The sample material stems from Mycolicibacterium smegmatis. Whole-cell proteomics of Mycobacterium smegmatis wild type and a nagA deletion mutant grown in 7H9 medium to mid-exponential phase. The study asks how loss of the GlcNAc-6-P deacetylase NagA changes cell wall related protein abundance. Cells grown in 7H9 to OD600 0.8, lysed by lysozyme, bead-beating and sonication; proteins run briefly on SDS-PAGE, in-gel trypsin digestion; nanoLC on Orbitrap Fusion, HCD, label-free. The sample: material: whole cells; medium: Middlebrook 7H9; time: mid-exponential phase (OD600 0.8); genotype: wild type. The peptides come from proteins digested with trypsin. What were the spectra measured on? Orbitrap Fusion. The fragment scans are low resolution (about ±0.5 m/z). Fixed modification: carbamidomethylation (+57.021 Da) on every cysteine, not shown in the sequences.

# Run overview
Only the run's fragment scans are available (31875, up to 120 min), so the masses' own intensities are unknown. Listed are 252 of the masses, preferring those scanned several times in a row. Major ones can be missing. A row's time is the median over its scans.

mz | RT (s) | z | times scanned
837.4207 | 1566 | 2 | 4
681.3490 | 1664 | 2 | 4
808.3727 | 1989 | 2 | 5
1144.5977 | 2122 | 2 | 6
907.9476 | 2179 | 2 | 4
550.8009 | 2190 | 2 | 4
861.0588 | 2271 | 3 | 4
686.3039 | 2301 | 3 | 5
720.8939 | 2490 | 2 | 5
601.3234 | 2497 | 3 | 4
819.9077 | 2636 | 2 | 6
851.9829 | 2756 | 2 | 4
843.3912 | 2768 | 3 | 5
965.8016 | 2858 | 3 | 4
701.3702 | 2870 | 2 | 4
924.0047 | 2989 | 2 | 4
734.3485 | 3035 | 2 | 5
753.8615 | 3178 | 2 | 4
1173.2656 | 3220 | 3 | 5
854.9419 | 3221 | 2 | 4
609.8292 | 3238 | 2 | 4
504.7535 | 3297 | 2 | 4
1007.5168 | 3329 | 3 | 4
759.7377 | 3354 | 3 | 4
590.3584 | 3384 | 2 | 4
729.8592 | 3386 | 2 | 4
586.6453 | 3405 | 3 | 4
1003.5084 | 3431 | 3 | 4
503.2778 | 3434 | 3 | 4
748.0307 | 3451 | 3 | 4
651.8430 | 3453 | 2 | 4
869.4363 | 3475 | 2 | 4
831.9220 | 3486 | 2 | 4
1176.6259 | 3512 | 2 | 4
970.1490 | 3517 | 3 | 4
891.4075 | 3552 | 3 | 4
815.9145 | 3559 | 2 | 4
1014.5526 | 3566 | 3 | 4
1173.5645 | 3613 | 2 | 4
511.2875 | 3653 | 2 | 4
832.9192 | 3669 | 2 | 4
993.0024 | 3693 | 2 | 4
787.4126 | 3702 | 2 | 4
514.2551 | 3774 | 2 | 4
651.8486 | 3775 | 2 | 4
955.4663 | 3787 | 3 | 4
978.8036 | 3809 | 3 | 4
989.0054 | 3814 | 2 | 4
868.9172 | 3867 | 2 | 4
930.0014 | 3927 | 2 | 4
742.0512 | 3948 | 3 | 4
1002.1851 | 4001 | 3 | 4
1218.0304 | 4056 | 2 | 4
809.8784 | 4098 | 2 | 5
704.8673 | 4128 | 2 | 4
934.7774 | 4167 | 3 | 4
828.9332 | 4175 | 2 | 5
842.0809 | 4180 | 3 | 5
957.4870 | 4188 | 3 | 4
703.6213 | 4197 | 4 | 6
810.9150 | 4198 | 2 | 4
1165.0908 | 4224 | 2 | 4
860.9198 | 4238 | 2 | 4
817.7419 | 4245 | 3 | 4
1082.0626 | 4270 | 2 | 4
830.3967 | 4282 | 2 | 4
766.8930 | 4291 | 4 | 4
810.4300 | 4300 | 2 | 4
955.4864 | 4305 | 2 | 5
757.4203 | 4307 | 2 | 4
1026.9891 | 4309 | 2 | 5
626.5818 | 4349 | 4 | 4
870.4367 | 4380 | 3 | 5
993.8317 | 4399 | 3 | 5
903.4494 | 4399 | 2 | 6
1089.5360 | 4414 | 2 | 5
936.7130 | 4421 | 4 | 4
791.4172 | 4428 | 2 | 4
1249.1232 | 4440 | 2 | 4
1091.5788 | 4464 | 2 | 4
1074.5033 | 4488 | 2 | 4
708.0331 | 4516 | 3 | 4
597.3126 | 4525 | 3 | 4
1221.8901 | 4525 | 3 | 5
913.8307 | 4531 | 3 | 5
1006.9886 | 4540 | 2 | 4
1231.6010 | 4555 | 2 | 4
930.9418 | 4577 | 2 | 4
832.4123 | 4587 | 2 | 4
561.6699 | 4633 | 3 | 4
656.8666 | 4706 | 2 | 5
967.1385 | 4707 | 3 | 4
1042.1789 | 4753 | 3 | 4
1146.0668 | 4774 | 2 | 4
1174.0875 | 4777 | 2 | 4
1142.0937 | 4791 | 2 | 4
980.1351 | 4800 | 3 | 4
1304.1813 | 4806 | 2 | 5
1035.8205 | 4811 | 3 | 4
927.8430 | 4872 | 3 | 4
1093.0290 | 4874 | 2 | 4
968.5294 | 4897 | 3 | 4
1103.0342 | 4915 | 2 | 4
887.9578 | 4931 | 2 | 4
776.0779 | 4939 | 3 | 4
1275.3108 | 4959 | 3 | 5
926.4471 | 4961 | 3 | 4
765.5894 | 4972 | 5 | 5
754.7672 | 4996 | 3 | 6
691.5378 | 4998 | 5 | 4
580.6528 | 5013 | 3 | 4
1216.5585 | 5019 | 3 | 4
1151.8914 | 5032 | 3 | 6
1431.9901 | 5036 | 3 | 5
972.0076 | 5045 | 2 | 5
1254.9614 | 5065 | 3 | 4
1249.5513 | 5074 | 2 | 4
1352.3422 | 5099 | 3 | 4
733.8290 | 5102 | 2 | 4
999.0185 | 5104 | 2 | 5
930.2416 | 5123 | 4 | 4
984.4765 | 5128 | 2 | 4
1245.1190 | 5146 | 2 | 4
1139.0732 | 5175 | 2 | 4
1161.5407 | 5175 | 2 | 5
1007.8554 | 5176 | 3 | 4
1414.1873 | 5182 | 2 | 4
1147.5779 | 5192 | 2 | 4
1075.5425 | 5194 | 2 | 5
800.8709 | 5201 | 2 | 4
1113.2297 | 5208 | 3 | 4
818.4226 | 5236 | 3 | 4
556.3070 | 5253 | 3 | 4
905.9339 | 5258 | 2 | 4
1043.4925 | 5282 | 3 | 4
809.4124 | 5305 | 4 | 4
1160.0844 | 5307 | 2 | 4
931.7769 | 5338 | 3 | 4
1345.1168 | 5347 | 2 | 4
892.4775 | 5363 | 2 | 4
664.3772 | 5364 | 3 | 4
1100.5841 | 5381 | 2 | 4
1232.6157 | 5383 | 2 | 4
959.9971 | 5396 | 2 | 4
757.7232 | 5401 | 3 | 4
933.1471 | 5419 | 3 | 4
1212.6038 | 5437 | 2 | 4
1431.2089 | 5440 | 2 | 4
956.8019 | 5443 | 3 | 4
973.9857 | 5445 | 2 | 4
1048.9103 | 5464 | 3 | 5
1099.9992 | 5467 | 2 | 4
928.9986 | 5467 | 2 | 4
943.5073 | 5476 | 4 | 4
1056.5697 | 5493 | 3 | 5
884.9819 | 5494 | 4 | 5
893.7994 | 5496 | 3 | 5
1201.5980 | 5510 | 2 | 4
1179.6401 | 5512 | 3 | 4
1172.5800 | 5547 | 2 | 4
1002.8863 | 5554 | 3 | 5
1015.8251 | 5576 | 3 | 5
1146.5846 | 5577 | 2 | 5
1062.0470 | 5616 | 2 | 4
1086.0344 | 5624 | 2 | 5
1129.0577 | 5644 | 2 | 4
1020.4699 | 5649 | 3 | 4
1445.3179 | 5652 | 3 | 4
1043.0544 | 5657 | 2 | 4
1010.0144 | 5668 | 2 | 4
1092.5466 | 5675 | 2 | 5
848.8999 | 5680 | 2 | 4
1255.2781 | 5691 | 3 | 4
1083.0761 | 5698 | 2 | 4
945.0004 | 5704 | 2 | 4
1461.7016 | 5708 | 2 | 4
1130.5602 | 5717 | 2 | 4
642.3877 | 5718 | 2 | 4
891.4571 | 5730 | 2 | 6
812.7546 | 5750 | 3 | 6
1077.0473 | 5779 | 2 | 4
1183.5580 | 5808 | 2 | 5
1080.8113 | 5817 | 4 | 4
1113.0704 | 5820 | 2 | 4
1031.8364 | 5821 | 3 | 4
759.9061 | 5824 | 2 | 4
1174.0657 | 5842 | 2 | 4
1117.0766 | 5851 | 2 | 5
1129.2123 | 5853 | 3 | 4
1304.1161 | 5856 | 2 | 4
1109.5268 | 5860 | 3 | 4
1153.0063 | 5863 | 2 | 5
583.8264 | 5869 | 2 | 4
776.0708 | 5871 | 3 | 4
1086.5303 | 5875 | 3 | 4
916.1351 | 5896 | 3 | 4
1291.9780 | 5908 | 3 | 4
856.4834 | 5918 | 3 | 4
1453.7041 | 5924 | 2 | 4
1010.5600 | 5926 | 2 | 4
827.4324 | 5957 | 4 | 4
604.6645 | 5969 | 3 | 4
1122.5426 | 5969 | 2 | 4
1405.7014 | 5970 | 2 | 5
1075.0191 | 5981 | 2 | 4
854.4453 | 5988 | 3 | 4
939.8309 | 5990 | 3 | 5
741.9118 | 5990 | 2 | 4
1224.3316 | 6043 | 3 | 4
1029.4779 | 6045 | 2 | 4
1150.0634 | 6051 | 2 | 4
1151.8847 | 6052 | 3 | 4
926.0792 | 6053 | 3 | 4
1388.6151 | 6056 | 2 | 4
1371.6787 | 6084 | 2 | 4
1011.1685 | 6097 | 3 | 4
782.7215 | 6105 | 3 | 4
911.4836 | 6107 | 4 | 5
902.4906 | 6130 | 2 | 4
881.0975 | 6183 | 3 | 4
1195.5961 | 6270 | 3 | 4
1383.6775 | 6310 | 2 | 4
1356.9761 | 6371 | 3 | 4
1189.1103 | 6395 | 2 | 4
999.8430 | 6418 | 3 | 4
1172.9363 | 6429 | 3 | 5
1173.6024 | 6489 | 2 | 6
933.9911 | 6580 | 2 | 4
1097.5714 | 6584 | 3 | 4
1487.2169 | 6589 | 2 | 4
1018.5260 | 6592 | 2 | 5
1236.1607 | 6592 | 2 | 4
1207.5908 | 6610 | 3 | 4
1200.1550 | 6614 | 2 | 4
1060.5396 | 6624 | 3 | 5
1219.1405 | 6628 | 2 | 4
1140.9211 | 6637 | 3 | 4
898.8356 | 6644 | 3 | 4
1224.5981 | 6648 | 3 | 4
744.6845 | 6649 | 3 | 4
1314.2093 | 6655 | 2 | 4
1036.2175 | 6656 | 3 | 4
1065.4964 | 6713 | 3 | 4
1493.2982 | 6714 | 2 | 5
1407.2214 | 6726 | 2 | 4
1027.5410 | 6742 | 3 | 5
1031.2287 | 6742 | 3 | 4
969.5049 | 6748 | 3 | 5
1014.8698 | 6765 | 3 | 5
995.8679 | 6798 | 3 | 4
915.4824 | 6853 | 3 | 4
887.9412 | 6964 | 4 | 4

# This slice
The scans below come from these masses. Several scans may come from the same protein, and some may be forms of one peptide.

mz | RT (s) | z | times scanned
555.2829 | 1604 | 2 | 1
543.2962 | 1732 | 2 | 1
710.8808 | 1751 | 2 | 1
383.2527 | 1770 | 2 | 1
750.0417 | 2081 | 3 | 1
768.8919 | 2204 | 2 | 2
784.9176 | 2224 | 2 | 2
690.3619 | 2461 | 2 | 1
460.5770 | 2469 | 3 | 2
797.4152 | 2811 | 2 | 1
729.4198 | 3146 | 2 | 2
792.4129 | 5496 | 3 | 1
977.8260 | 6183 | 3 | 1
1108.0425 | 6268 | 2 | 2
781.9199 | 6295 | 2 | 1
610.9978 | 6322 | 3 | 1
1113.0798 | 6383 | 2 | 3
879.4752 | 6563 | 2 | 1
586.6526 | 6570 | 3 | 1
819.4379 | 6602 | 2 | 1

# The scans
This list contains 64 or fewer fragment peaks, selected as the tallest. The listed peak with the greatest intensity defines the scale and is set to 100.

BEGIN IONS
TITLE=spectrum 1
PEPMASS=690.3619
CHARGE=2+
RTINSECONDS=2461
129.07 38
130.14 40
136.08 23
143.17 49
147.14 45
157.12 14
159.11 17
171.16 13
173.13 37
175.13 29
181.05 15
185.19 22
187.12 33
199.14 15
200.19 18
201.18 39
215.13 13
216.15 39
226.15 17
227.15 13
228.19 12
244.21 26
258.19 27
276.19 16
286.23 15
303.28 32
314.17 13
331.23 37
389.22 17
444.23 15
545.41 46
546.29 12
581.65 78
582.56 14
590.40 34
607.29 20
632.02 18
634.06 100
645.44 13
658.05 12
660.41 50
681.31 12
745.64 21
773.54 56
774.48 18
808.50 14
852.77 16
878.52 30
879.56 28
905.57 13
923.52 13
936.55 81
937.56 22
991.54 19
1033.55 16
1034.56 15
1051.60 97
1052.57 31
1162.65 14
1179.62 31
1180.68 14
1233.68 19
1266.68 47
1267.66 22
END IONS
Labelled peaks:
147.14  y1 +K
276.19  y2 +E
389.22  y3 +L
545.41  y4 +R
660.41  y5 +D
773.54  y6 +I
936.55  y7 +Y
1051.60  y8 +D
1179.62  y9 +Q
590.40  y9++
1266.68  y10 +S
634.06  y10++
201.18  b2 +IS
444.23  b4 +QD
607.29  b5 +Y
991.54  b8 +IDR
1233.68  b10 +LE
129.07  y1-H2O
130.14  y1-NH3
258.19  y2-H2O
1033.55  y8-H2O
1162.65  y9-NH3
173.13  a2
681.31  p-H2O++
136.08  immonium Y
546.29  y4 isotope
774.48  y6 isotope
937.56  y7 isotope
1052.57  y8 isotope
1180.68  y9 isotope
1267.66  y10 isotope
Top candidate: ISQDYIDRLEK (confidence 99%)

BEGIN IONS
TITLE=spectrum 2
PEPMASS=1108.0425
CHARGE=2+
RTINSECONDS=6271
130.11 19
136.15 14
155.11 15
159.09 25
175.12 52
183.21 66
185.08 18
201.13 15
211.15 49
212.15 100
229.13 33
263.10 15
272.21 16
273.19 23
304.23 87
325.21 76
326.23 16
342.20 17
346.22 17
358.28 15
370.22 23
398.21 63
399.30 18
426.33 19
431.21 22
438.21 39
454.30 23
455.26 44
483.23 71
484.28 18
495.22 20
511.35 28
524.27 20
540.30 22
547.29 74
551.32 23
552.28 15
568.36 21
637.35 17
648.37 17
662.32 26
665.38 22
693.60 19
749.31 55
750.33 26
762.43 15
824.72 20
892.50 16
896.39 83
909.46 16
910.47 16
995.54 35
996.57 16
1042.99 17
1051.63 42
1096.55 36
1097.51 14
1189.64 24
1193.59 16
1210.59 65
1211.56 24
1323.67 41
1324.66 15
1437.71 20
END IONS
Labelled peaks:
175.12  y1 +R
304.23  y2 +E
547.29  y4 +QD
662.32  y5 +D
749.31  y6 +S
896.39  y7 +F
995.54  y8 +V
1096.55  y9 +T
1210.59  y10 +N
1323.67  y11 +L
1437.71  y12 +N
824.72  y14++ +PI
1051.63  y18++
211.15  b2 +IP
325.21  b3 +N
511.35  b4 +W
568.36  b5 +G
665.38  b6 +P
892.50  b8 +IN
1193.59  y10-NH3
551.32  b5-NH3
648.37  b6-NH3
183.21  a2
540.30  a5
637.35  a6
159.09  immonium W
750.33  y6 isotope
996.57  y8 isotope
1097.51  y9 isotope
1211.56  y10 isotope
1324.66  y11 isotope
Top candidate: IPNWGPINLNTVFSDQDER (confidence 99%)

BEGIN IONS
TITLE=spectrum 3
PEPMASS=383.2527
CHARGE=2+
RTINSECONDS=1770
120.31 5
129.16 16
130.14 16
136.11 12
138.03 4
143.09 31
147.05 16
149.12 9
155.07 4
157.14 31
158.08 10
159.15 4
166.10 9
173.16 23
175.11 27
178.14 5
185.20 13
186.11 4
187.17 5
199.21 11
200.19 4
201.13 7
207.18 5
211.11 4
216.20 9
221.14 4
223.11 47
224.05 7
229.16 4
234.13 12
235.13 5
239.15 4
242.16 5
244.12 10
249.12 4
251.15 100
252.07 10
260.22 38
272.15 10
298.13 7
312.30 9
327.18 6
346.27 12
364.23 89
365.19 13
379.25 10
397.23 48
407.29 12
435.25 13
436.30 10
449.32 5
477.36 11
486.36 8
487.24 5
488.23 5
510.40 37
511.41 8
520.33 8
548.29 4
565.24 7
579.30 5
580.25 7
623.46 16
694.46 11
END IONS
Labelled peaks:
147.05  y1 +K
260.22  y2 +L
397.23  y3 +H
510.40  y4 +L
623.46  y5 +L
312.30  y5++
694.46  y6 +A
143.09  b2 +AA
129.16  y1-H2O
130.14  y1-NH3
242.16  y2-H2O
379.25  y3-H2O
488.23  b5-H2O
511.41  y4 isotope
Top candidate: AALLHLK (confidence 99%)

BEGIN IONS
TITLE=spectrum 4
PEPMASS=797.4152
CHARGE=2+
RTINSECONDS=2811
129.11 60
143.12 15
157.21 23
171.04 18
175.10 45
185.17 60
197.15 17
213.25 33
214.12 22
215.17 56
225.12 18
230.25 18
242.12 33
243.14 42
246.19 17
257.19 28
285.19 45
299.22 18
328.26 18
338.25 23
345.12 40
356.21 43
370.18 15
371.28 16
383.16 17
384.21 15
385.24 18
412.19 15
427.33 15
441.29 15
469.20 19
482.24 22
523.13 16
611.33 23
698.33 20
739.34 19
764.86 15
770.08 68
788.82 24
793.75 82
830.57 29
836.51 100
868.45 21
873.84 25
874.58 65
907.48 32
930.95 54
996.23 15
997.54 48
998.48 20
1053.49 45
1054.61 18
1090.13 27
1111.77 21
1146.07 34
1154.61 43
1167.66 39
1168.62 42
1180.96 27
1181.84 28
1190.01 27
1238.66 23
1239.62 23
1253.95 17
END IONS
Labelled peaks:
175.10  y1 +R
246.19  y2 +A
383.16  y3 +H
482.24  y4 +V
611.33  y5 +E
739.34  y6 +Q
868.45  y7 +E
997.54  y8 +E
1167.66  y10 +GI
1238.66  y11 +A
243.14  b2 +EI
356.21  b3 +L
427.33  b4 +A
157.21  y1-H2O
225.12  b2-H2O
338.25  b3-H2O
215.17  a2
328.26  a3
998.48  y8 isotope
Top candidate: EILAGIEEQEVHAR (confidence 99%)

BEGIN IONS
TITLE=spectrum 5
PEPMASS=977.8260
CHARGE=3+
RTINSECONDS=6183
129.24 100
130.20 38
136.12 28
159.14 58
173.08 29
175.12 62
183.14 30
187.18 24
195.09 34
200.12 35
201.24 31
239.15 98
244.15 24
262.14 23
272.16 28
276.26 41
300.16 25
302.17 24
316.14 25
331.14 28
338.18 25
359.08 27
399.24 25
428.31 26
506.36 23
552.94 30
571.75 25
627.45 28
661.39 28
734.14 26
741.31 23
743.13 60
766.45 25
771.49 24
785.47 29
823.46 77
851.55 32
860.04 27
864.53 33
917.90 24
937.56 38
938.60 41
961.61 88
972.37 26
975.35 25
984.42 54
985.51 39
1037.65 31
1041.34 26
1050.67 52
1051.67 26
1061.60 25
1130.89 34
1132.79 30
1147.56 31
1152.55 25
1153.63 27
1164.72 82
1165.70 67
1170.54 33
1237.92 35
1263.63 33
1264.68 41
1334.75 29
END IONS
Labelled peaks:
175.12  y1 +R
262.14  y2 +S
766.45  y6
823.46  y7 +G
937.56  y8 +N
1050.67  y9 +L
1164.72  y10 +N
1263.63  y11 +V
1334.75  y12 +A
239.15  b2 +HT
338.18  b3 +V
984.42  b9
1170.54  b10 +W
743.13  b13++ +AKD
244.15  y2-H2O
506.36  b5-H2O
1152.55  b10-H2O
159.14  immonium W
985.51  b9 isotope
1051.67  y9 isotope
1165.70  y10 isotope
Top candidate: HTVSVTDEDWAKDLAVNLNGPFFLSR (confidence 99%)

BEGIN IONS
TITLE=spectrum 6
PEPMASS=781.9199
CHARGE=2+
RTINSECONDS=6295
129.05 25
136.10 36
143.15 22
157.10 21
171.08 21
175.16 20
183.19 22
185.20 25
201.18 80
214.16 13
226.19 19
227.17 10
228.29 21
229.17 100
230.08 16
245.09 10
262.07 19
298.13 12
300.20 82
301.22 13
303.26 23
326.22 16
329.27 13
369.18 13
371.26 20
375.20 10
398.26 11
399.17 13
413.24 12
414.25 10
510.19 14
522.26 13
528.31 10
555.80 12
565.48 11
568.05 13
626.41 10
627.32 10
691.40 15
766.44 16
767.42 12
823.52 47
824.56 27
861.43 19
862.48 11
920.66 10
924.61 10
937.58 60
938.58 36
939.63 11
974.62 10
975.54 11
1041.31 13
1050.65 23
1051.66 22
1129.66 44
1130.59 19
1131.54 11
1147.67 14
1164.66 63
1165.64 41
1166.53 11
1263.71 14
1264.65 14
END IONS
Against scan 5, this peptide measures about 1368.63 Da lighter. Recurring here: that scan's y1, y2, y6, y7, y8, y9, y10 and y11.
Labelled peaks:
175.16  y1 +R
262.07  y2 +S
375.20  y3 +L
522.26  y4 +F
766.44  y6 +PF
823.52  y7 +G
937.58  y8 +N
1050.65  y9 +L
1164.66  y10 +N
1263.71  y11 +V
229.17  b2 +DL
300.20  b3 +A
399.17  b4 +V
626.41  b6 +NL
157.10  y1-H2O
1147.67  y10-NH3
201.18  a2
371.26  a4
824.56  y7 isotope
938.58  y8 isotope
1165.64  y10 isotope
Top candidate: DLAVNLNGPFFLSR (confidence 99%)

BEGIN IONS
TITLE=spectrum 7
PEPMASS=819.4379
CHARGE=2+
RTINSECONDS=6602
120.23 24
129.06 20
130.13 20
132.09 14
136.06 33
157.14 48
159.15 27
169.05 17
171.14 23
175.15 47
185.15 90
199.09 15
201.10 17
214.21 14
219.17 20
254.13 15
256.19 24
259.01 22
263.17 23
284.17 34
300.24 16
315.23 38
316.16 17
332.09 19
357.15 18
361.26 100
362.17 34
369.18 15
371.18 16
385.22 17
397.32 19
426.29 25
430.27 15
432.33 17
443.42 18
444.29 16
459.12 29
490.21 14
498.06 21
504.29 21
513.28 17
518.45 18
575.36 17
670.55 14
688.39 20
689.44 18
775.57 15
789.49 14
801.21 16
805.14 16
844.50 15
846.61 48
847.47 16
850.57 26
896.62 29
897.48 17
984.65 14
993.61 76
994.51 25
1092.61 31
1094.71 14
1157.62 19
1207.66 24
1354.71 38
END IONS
Labelled peaks:
175.15  y1 +R
361.26  y2 +W
575.36  y4 +VD
688.39  y5 +L
789.49  y6 +T
846.61  y7 +G
993.61  y8 +F
1092.61  y9 +V
1207.66  y10 +D
1354.71  y11 +F
185.15  b2 +AL
284.17  b3 +V
256.19  a3
157.14  a2 or y1-H2O
120.23  immonium F
159.15  immonium W
362.17  y2 isotope
847.47  y7 isotope
994.51  y8 isotope
Top candidate: ALVFDVFGTLVDWR (confidence 99%)

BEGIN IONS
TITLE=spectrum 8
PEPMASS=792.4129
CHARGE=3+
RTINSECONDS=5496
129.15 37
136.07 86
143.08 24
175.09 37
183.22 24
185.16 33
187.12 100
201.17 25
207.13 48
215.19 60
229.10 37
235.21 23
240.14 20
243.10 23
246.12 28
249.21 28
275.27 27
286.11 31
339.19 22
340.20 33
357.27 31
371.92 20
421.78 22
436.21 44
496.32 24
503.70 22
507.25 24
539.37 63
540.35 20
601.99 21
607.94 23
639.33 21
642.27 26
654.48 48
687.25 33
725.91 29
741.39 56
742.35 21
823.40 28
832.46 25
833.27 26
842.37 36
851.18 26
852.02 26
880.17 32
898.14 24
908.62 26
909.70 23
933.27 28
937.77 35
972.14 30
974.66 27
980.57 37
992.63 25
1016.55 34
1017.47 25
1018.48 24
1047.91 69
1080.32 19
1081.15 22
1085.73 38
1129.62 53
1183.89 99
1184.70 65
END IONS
Labelled peaks:
275.27  y3 +AGK
992.63  y10
1129.62  y11 +H
880.17  y18++
972.14  y20++ +LA
1081.15  y22++ +AF
215.19  b2 +TI
286.11  b3 +A
129.15  y1-H2O
187.12  a2
136.07  immonium Y
Top candidate: TIAFLASDDAAAVHGAVYIVDAGK (confidence 90%)

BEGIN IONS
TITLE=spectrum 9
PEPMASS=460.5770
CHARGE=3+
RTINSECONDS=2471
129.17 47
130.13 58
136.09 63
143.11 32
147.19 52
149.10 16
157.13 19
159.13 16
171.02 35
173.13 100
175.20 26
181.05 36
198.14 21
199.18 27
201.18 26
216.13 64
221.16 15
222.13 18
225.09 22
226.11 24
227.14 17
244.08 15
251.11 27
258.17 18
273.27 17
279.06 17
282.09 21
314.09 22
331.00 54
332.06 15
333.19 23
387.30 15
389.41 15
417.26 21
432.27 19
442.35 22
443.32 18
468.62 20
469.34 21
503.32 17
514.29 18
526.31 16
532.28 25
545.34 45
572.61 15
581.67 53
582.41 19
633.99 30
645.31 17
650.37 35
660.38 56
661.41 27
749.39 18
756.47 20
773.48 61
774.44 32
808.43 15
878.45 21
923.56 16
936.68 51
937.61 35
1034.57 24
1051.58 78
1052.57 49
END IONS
The same neutral mass as scan 1, in a different charge state and at about the same time. The peaks in common include scan 1's y1, y3, y4, y5, y6, y7, y8 and y10++.
Labelled peaks:
147.19  y1 +K
389.41  y3 +LE
545.34  y4 +R
273.27  y4++
660.38  y5 +D
331.00  y5++
221.16  y5+++
773.48  y6 +I
387.30  y6++
936.68  y7 +Y
1051.58  y8 +D
526.31  y8++
633.99  y10++ +SQ
201.18  b2 +IS
129.17  y1-H2O
130.13  y1-NH3
258.17  y2-H2O
756.47  y6-NH3
1034.57  y8-NH3
173.13  a2
136.09  immonium Y
661.41  y5 isotope
774.44  y6 isotope
937.61  y7 isotope
1052.57  y8 isotope
Top candidate: ISQDYIDRLEK (confidence 99%)

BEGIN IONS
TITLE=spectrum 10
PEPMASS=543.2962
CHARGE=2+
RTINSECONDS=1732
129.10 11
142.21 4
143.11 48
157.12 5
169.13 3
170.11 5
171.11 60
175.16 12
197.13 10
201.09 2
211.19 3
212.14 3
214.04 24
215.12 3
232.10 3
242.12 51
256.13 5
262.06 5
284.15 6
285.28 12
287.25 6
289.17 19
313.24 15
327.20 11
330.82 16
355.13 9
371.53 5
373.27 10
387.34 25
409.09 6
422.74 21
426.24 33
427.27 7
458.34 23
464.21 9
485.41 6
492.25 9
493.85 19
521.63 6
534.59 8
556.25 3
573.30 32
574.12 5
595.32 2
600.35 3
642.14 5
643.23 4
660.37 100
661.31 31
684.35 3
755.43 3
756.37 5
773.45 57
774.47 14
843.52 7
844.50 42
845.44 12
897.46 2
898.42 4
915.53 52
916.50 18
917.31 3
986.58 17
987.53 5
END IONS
Labelled peaks:
175.16  y1 +R
232.10  y2 +G
289.17  y3 +G
426.24  y4 +H
573.30  y5 +F
287.25  y5++
660.37  y6 +S
330.82  y6++
773.45  y7 +L
387.34  y7++
844.50  y8 +A
422.74  y8++
915.53  y9 +A
458.34  y9++
986.58  y10 +A
493.85  y10++
171.11  b2 +VA
242.12  b3 +A
313.24  b4 +A
157.12  y1-H2O
556.25  y5-NH3
755.43  y7-H2O
756.37  y7-NH3
897.46  y9-H2O
898.42  y9-NH3
143.11  a2
285.28  a4
214.04  a3 or y2-H2O
534.59  p-H2O++
427.27  y4 isotope
574.12  y5 isotope
661.31  y6 isotope
774.47  y7 isotope
845.44  y8 isotope
916.50  y9 isotope
987.53  y10 isotope
Top candidate: VAAALSFHGGR (confidence 99%)

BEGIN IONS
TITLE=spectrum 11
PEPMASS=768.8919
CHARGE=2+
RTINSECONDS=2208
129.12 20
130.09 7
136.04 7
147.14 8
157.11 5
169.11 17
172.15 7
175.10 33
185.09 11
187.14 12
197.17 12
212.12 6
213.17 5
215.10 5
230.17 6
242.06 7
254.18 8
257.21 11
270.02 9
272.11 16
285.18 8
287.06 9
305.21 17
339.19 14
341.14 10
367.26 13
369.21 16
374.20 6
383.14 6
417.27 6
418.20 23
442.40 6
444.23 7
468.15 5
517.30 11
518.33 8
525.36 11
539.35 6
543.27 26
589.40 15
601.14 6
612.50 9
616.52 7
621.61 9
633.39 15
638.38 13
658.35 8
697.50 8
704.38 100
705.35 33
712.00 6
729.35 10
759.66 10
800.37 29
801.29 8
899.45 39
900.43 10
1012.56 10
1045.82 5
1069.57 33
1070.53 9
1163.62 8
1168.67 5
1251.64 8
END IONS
Labelled peaks:
175.10  y1 +R
543.27  y5
658.35  y6 +D
729.35  y7 +A
800.37  y8 +A
899.45  y9 +V
1012.56  y10 +I
1069.57  y11 +G
1168.67  y12 +V
633.39  y13++ +P
272.11  b3 +VGD
369.21  b4 +P
525.36  b6 +VG
638.38  b7 +I
254.18  b3-H2O
129.12  a2
341.14  a4
801.29  y8 isotope
900.43  y9 isotope
1070.53  y11 isotope
Top candidate: VGDPVGIVAADGSSHR (confidence 99%)

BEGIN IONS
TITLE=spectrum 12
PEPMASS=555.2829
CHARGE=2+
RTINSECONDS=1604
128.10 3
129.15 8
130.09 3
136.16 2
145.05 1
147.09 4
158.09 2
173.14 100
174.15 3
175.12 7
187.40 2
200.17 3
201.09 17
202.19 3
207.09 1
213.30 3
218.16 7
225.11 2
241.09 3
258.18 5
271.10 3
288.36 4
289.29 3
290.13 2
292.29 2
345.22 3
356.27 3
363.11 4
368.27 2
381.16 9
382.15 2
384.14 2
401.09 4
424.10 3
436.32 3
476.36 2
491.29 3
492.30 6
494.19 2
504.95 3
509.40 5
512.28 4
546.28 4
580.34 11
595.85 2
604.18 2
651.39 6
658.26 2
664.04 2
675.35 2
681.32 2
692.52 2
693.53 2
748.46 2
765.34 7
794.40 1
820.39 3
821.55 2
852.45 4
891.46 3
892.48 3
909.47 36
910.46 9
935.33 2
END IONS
Labelled peaks:
147.09  y1 +K
218.16  y2 +A
381.16  y3 +Y
509.40  y4 +Q
580.34  y5 +A
651.39  y6 +A
765.34  y7 +N
852.45  y8 +S
909.47  y9 +G
201.09  b2 +SI
258.18  b3 +G
345.22  b4 +S
129.15  y1-H2O
200.17  y2-H2O
491.29  y4-H2O
492.30  y4-NH3
748.46  y7-NH3
891.46  y9-H2O
512.28  b6-H2O
173.14  a2
136.16  immonium Y
382.15  y3 isotope
910.46  y9 isotope
Top candidate: SIGSNAAQYAK (confidence 99%)

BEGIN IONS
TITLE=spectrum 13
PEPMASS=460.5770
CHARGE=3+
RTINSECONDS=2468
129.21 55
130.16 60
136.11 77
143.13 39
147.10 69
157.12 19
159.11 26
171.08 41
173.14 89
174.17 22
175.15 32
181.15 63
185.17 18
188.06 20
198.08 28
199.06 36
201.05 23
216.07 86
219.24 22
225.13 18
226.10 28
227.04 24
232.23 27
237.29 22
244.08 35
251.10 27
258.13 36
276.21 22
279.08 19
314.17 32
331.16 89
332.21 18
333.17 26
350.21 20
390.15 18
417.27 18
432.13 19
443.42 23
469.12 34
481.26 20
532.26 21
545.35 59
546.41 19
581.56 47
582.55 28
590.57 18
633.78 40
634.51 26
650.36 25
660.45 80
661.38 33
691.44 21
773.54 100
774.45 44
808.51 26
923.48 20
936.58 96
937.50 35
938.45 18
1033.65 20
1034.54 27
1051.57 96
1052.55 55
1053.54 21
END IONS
Same precursor as scan 9 and at about the same time. Shared peaks include that scan's y1, y4, y5, y5++, y6, y7, y8 and y10++.
Labelled peaks:
147.10  y1 +K
276.21  y2 +E
545.35  y4 +RL
660.45  y5 +D
331.16  y5++
773.54  y6 +I
936.58  y7 +Y
469.12  y7++
1051.57  y8 +D
590.57  y9++ +Q
633.78  y10++ +S
201.05  b2 +IS
129.21  y1-H2O
1034.54  y8-NH3
173.14  a2
136.11  immonium Y
546.41  y4 isotope
661.38  y5 isotope
774.45  y6 isotope
937.50  y7 isotope
1052.55  y8 isotope
Top candidate: ISQDYIDRLEK (confidence 99%)

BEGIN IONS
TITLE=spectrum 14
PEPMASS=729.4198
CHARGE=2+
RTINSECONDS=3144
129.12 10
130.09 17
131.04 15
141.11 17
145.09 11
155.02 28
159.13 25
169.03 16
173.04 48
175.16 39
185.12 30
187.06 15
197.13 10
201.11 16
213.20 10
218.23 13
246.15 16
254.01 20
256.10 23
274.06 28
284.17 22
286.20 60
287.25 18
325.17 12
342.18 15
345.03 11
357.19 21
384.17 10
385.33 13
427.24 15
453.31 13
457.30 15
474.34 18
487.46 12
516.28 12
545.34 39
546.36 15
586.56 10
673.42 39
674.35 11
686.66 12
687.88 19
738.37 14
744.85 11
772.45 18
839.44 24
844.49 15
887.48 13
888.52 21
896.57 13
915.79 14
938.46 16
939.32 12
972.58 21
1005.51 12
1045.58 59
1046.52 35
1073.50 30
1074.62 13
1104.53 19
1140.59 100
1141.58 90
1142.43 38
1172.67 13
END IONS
Labelled peaks:
218.23  y2 +AK
516.28  y6
844.49  y10
972.58  y12 +GA
1073.50  y13 +T
1172.67  y14 +V
173.04  b2 +TA
286.20  b3 +L
385.33  b4 +V
772.45  b9
129.12  y1-H2O
130.09  y1-NH3
201.11  y2-NH3
155.02  b2-H2O
145.09  a2
357.19  a4
1074.62  y13 isotope
Top candidate: TALVTGASAGLGAAVAK (confidence 99%)

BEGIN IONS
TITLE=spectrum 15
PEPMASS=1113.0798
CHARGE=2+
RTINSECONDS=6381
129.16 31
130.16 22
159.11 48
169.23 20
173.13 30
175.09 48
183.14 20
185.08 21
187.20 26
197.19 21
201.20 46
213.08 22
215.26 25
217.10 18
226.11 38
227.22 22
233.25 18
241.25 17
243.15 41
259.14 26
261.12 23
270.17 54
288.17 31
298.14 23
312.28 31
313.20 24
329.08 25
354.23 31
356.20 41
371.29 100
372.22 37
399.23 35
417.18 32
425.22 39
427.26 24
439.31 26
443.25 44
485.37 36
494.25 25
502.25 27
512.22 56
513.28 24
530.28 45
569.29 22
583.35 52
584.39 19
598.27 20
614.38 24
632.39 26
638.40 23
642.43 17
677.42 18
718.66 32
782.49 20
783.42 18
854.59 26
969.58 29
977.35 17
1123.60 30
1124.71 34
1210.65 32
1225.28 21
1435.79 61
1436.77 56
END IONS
Labelled peaks:
175.09  y1 +R
439.31  y3 +TY
782.49  y6 +TLE
1123.60  y9 +PLM
1210.65  y10 +S
1435.79  y12 +PQ
718.66  y12++
969.58  y16++
201.20  b2 +LS
288.17  b3 +S
530.28  b5 +LE
183.14  b2-H2O
270.17  b3-H2O
512.22  b5-H2O
173.13  a2
502.25  a5
513.28  b5-H2O isotope
1436.77  y12 isotope
Top candidate: LSSLELFPQSPLMTLETYR (confidence 98%)

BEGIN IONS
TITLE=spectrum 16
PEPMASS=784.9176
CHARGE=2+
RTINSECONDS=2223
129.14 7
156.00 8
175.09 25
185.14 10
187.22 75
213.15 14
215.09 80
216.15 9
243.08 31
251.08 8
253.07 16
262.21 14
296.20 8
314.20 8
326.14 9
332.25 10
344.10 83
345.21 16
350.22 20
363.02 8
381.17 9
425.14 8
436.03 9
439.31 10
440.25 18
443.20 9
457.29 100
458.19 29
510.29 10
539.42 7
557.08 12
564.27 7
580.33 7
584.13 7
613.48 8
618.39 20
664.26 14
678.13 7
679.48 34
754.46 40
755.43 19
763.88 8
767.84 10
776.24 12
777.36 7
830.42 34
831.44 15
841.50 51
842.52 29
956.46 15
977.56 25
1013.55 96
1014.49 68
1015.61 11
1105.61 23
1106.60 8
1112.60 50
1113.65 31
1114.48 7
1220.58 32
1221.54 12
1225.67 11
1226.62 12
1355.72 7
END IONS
Labelled peaks:
175.09  y1 +R
754.46  y7
841.50  y8 +S
956.46  y9 +D
1013.55  y10 +G
1112.60  y11 +V
557.08  y11++
1225.67  y12 +L
678.13  y13++ +E
215.09  b2 +TL
344.10  b3 +E
326.14  b3-H2O
539.42  b5-NH3
187.22  a2
439.31  b4-H2O or y4-H2O
440.25  y4-NH3 or b4-NH3
457.29  y4 or b4
613.48  b6 or y12++
776.24  p-H2O++
755.43  y7 isotope
842.52  y8 isotope
1014.49  y10 isotope
1113.65  y11 isotope
Top candidate: TLELVGDSPAEPGKR (confidence 99%)

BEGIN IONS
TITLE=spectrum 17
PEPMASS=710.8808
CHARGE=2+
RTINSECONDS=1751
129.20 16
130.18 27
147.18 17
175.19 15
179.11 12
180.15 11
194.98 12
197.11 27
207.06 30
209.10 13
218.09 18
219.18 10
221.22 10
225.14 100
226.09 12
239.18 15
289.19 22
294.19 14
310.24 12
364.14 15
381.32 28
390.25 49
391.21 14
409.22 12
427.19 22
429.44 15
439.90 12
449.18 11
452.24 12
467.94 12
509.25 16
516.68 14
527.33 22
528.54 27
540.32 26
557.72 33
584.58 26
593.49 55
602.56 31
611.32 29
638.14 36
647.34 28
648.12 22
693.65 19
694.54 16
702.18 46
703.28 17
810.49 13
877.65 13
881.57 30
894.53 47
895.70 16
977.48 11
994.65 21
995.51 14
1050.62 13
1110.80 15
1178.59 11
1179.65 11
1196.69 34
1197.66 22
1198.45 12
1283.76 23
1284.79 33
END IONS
Labelled peaks:
147.18  y1 +K
218.09  y2 +A
289.19  y3 +A
390.25  y4 +T
527.33  y5 +H
810.49  y8 +VLA
881.57  y9 +A
994.65  y10 +L
1196.69  y12 +SD
1283.76  y13 +S
225.14  b2 +HS
427.19  b4 +SD
540.32  b5 +L
611.32  b6 +A
894.53  b9 +VLA
602.56  b12++ +HTA
638.14  b13++ +A
129.20  y1-H2O
207.06  b2-H2O
294.19  b3-H2O
409.22  b4-H2O
197.11  a2
702.18  p-H2O++
391.21  y4 isotope
895.70  b9 isotope
995.51  y10 isotope
1197.66  y12 isotope
Top candidate: HSSDLAVLAHTAAK (confidence 99%)

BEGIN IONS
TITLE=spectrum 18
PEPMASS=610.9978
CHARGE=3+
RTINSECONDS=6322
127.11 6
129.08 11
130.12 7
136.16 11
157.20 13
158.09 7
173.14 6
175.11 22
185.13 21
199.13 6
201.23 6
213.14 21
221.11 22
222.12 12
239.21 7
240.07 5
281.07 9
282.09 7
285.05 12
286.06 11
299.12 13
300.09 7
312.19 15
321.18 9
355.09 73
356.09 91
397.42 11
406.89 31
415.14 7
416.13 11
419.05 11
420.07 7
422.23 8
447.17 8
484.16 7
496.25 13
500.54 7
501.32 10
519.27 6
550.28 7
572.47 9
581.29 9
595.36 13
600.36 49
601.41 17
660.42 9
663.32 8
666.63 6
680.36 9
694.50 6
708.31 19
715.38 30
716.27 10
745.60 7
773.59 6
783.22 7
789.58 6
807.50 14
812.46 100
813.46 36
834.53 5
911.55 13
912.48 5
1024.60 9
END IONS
Labelled peaks:
175.11  y1 +R
501.32  y3 +YY
600.36  y4 +V
715.38  y5 +D
812.46  y6 +P
406.89  y6++
911.55  y7 +V
1024.60  y8 +L
185.13  b2 +LA
708.31  b7
807.50  b8 +V
321.18  y2-NH3
484.16  y3-NH3
157.20  a2 or y1-H2O
136.16  immonium Y
601.41  y4 isotope
716.27  y5 isotope
813.46  y6 isotope
912.48  y7 isotope
Top candidate: LAGFGYVVLVPDVYYR (confidence 98%)

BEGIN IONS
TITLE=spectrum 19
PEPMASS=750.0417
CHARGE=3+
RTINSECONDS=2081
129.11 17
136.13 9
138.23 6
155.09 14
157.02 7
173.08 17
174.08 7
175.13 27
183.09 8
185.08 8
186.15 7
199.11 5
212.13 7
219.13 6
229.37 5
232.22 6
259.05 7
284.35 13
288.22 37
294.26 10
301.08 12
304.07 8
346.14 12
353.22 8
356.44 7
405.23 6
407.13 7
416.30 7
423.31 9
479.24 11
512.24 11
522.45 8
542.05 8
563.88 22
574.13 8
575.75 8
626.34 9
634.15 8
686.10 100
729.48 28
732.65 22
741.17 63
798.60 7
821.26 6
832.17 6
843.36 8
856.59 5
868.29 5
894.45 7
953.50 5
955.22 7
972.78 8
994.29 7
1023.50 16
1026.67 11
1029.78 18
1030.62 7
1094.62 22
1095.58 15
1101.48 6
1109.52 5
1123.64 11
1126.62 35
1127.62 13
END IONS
Labelled peaks:
175.13  y1 +R
304.07  y2 +E
405.23  y3 +T
729.48  y6 +PNL
843.36  y7 +N
1029.78  y9 +GE
1126.62  y10 +P
563.88  y10++
1023.50  b9
512.24  b9++
972.78  y8 or b18++
136.13  immonium Y
1030.62  y9 isotope
1127.62  y10 isotope
Top candidate: YPHRPSEVGVPGENPNLTER (confidence 99%)

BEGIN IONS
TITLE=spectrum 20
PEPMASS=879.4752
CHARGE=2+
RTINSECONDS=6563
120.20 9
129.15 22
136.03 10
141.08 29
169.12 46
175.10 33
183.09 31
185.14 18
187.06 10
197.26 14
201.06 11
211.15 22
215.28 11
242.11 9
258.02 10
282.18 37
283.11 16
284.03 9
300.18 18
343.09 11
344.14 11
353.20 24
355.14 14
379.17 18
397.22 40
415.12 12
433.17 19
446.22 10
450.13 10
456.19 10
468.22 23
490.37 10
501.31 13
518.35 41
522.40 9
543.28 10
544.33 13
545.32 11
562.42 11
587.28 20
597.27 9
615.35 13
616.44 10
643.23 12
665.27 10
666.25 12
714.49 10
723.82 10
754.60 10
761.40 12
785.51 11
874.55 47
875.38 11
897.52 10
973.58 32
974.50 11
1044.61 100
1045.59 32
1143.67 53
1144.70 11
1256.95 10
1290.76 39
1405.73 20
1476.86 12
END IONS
Labelled peaks:
175.10  y1 +R
518.35  y4 +TLE
761.40  y6 +QD
874.55  y7 +L
973.58  y8 +V
1044.61  y9 +A
1143.67  y10 +V
1290.76  y11 +F
1405.73  y12 +D
1476.86  y13 +A
169.12  b2 +AP
282.18  b3 +L
353.20  b4 +A
468.22  b5 +D
615.35  b6 +F
714.49  b7 +V
785.51  b8 +A
501.31  y4-NH3
597.27  b6-H2O
141.08  a2
587.28  a6
120.20  immonium F
875.38  y7 isotope
974.50  y8 isotope
1045.59  y9 isotope
1144.70  y10 isotope
Top candidate: APLADFVAVLQDTLER (confidence 99%)

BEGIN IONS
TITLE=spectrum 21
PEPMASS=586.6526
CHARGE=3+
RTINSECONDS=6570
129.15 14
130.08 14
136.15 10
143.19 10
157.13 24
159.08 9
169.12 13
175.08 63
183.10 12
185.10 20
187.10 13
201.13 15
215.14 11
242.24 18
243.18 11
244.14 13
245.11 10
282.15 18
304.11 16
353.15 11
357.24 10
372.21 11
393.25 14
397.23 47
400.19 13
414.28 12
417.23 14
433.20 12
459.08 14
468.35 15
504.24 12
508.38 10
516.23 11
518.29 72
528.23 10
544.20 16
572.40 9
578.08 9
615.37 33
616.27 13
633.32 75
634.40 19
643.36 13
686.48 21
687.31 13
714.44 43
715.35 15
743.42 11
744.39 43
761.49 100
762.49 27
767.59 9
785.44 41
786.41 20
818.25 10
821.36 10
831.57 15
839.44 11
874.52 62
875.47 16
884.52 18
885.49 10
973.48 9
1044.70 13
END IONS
The same neutral mass as scan 20, at another charge and at about the same time. Recurring here: that scan's b7, b8, y1, y4, y6, y7, y8 and y9.
Labelled peaks:
175.08  y1 +R
304.11  y2 +E
417.23  y3 +L
518.29  y4 +T
633.32  y5 +D
761.49  y6 +Q
874.52  y7 +L
973.48  y8 +V
1044.70  y9 +A
572.40  y10++ +V
169.12  b2 +AP
282.15  b3 +L
353.15  b4 +A
468.35  b5 +D
615.37  b6 +F
714.44  b7 +V
785.44  b8 +A
393.25  b8++
884.52  b9 +V
157.13  y1-H2O
743.42  y6-H2O
744.39  y6-NH3
634.40  y5 isotope
715.35  b7 isotope
762.49  y6 isotope
786.41  b8 isotope
875.47  y7 isotope
885.49  b9 isotope
Top candidate: APLADFVAVLQDTLER (confidence 99%)

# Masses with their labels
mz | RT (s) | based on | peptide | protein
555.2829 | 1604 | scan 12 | SIGSNAAQYAK | Propanediol utilization: dehydratase, medium subunit (A0QSP2)
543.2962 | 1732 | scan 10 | VAAALSFHGGR | Hydrolase (A0QVR8)
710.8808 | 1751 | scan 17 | HSSDLAVLAHTAAK | Propanediol utilization: dehydratase, medium subunit (A0QSP2)
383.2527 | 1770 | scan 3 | AALLHLK | Propanediol utilization: dehydratase, medium subunit (A0QSP2)
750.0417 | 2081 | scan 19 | YPHRPSEVGVPGENPNLTER | Conserved hypothetical proline rich protein (I7GDB0)
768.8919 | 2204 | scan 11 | VGDPVGIVAADGSSHR | Conserved hypothetical proline rich protein (I7GDB0)
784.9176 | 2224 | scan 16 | TLELVGDSPAEPGKR | Propanediol utilization: dehydratase, medium subunit (A0QSP2)
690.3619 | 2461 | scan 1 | ISQDYIDRLEK | Corrinoid adenosyltransferase (I7GD68)
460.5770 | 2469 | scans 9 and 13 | ISQDYIDRLEK | Corrinoid adenosyltransferase (I7GD68)
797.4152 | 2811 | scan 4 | EILAGIEEQEVHAR | Propanediol utilization: dehydratase, medium subunit (A0QSP2)
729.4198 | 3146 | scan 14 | TALVTGASAGLGAAVAK | Short-chain dehydrogenase/reductase SDR (I7FPS4)
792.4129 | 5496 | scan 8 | TIAFLASDDAAAVHGAVYIVDAGK | Short-chain dehydrogenase/reductase SDR (I7FPS4)
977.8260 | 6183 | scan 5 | HTVSVTDEDWAKDLAVNLNGPFFLSR | Short-chain dehydrogenase/reductase SDR (I7FPS4)
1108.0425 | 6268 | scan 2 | IPNWGPINLNTVFSDQDER | Hydrolase (A0QVR8)
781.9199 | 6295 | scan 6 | DLAVNLNGPFFLSR | Short-chain dehydrogenase/reductase SDR (I7FPS4)
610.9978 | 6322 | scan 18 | LAGFGYVVLVPDVYYR | Hydrolase (A0QVR8)
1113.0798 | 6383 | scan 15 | LSSLELFPQSPLMTLETYR | Propanediol utilization: dehydratase, medium subunit (A0QSP2)
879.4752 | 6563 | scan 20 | APLADFVAVLQDTLER | Conserved hypothetical proline rich protein (I7GDB0)
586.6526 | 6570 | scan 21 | APLADFVAVLQDTLER | Conserved hypothetical proline rich protein (I7GDB0)
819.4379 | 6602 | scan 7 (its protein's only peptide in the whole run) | ALVFDVFGTLVDWR | Haloacid dehalogenase, type II (I7G1X4) (rests on one peptide)

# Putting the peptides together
- Scans 2, 10 and 18: 3 peptides of Hydrolase (MSMEG_2669, A0QVR8). These scans cover residues 51-85 and 145-155 of its 249 residues.
- Scans 3, 4, 12, 15, 16 and 17: 6 peptides of Propanediol utilization: dehydratase, medium subunit (MSMEG_1548, A0QSP2). These scans cover residues 13-27, 58-71, 77-90, 116-145 and 168-174 of its 200 residues.
- Scans 5, 6, 8 and 14: 4 peptides of Short-chain dehydrogenase/reductase SDR (MSMEI_4257, I7FPS4). These scans cover residues 8-24, 94-119 and 220-243 of its 246 residues.
- Scans 11, 19, 20 and 21: 3 peptides of Conserved hypothetical proline rich protein (MSMEI_4248, I7GDB0). These scans cover residues 33-52, 63-78 and 267-282 of its 592 residues.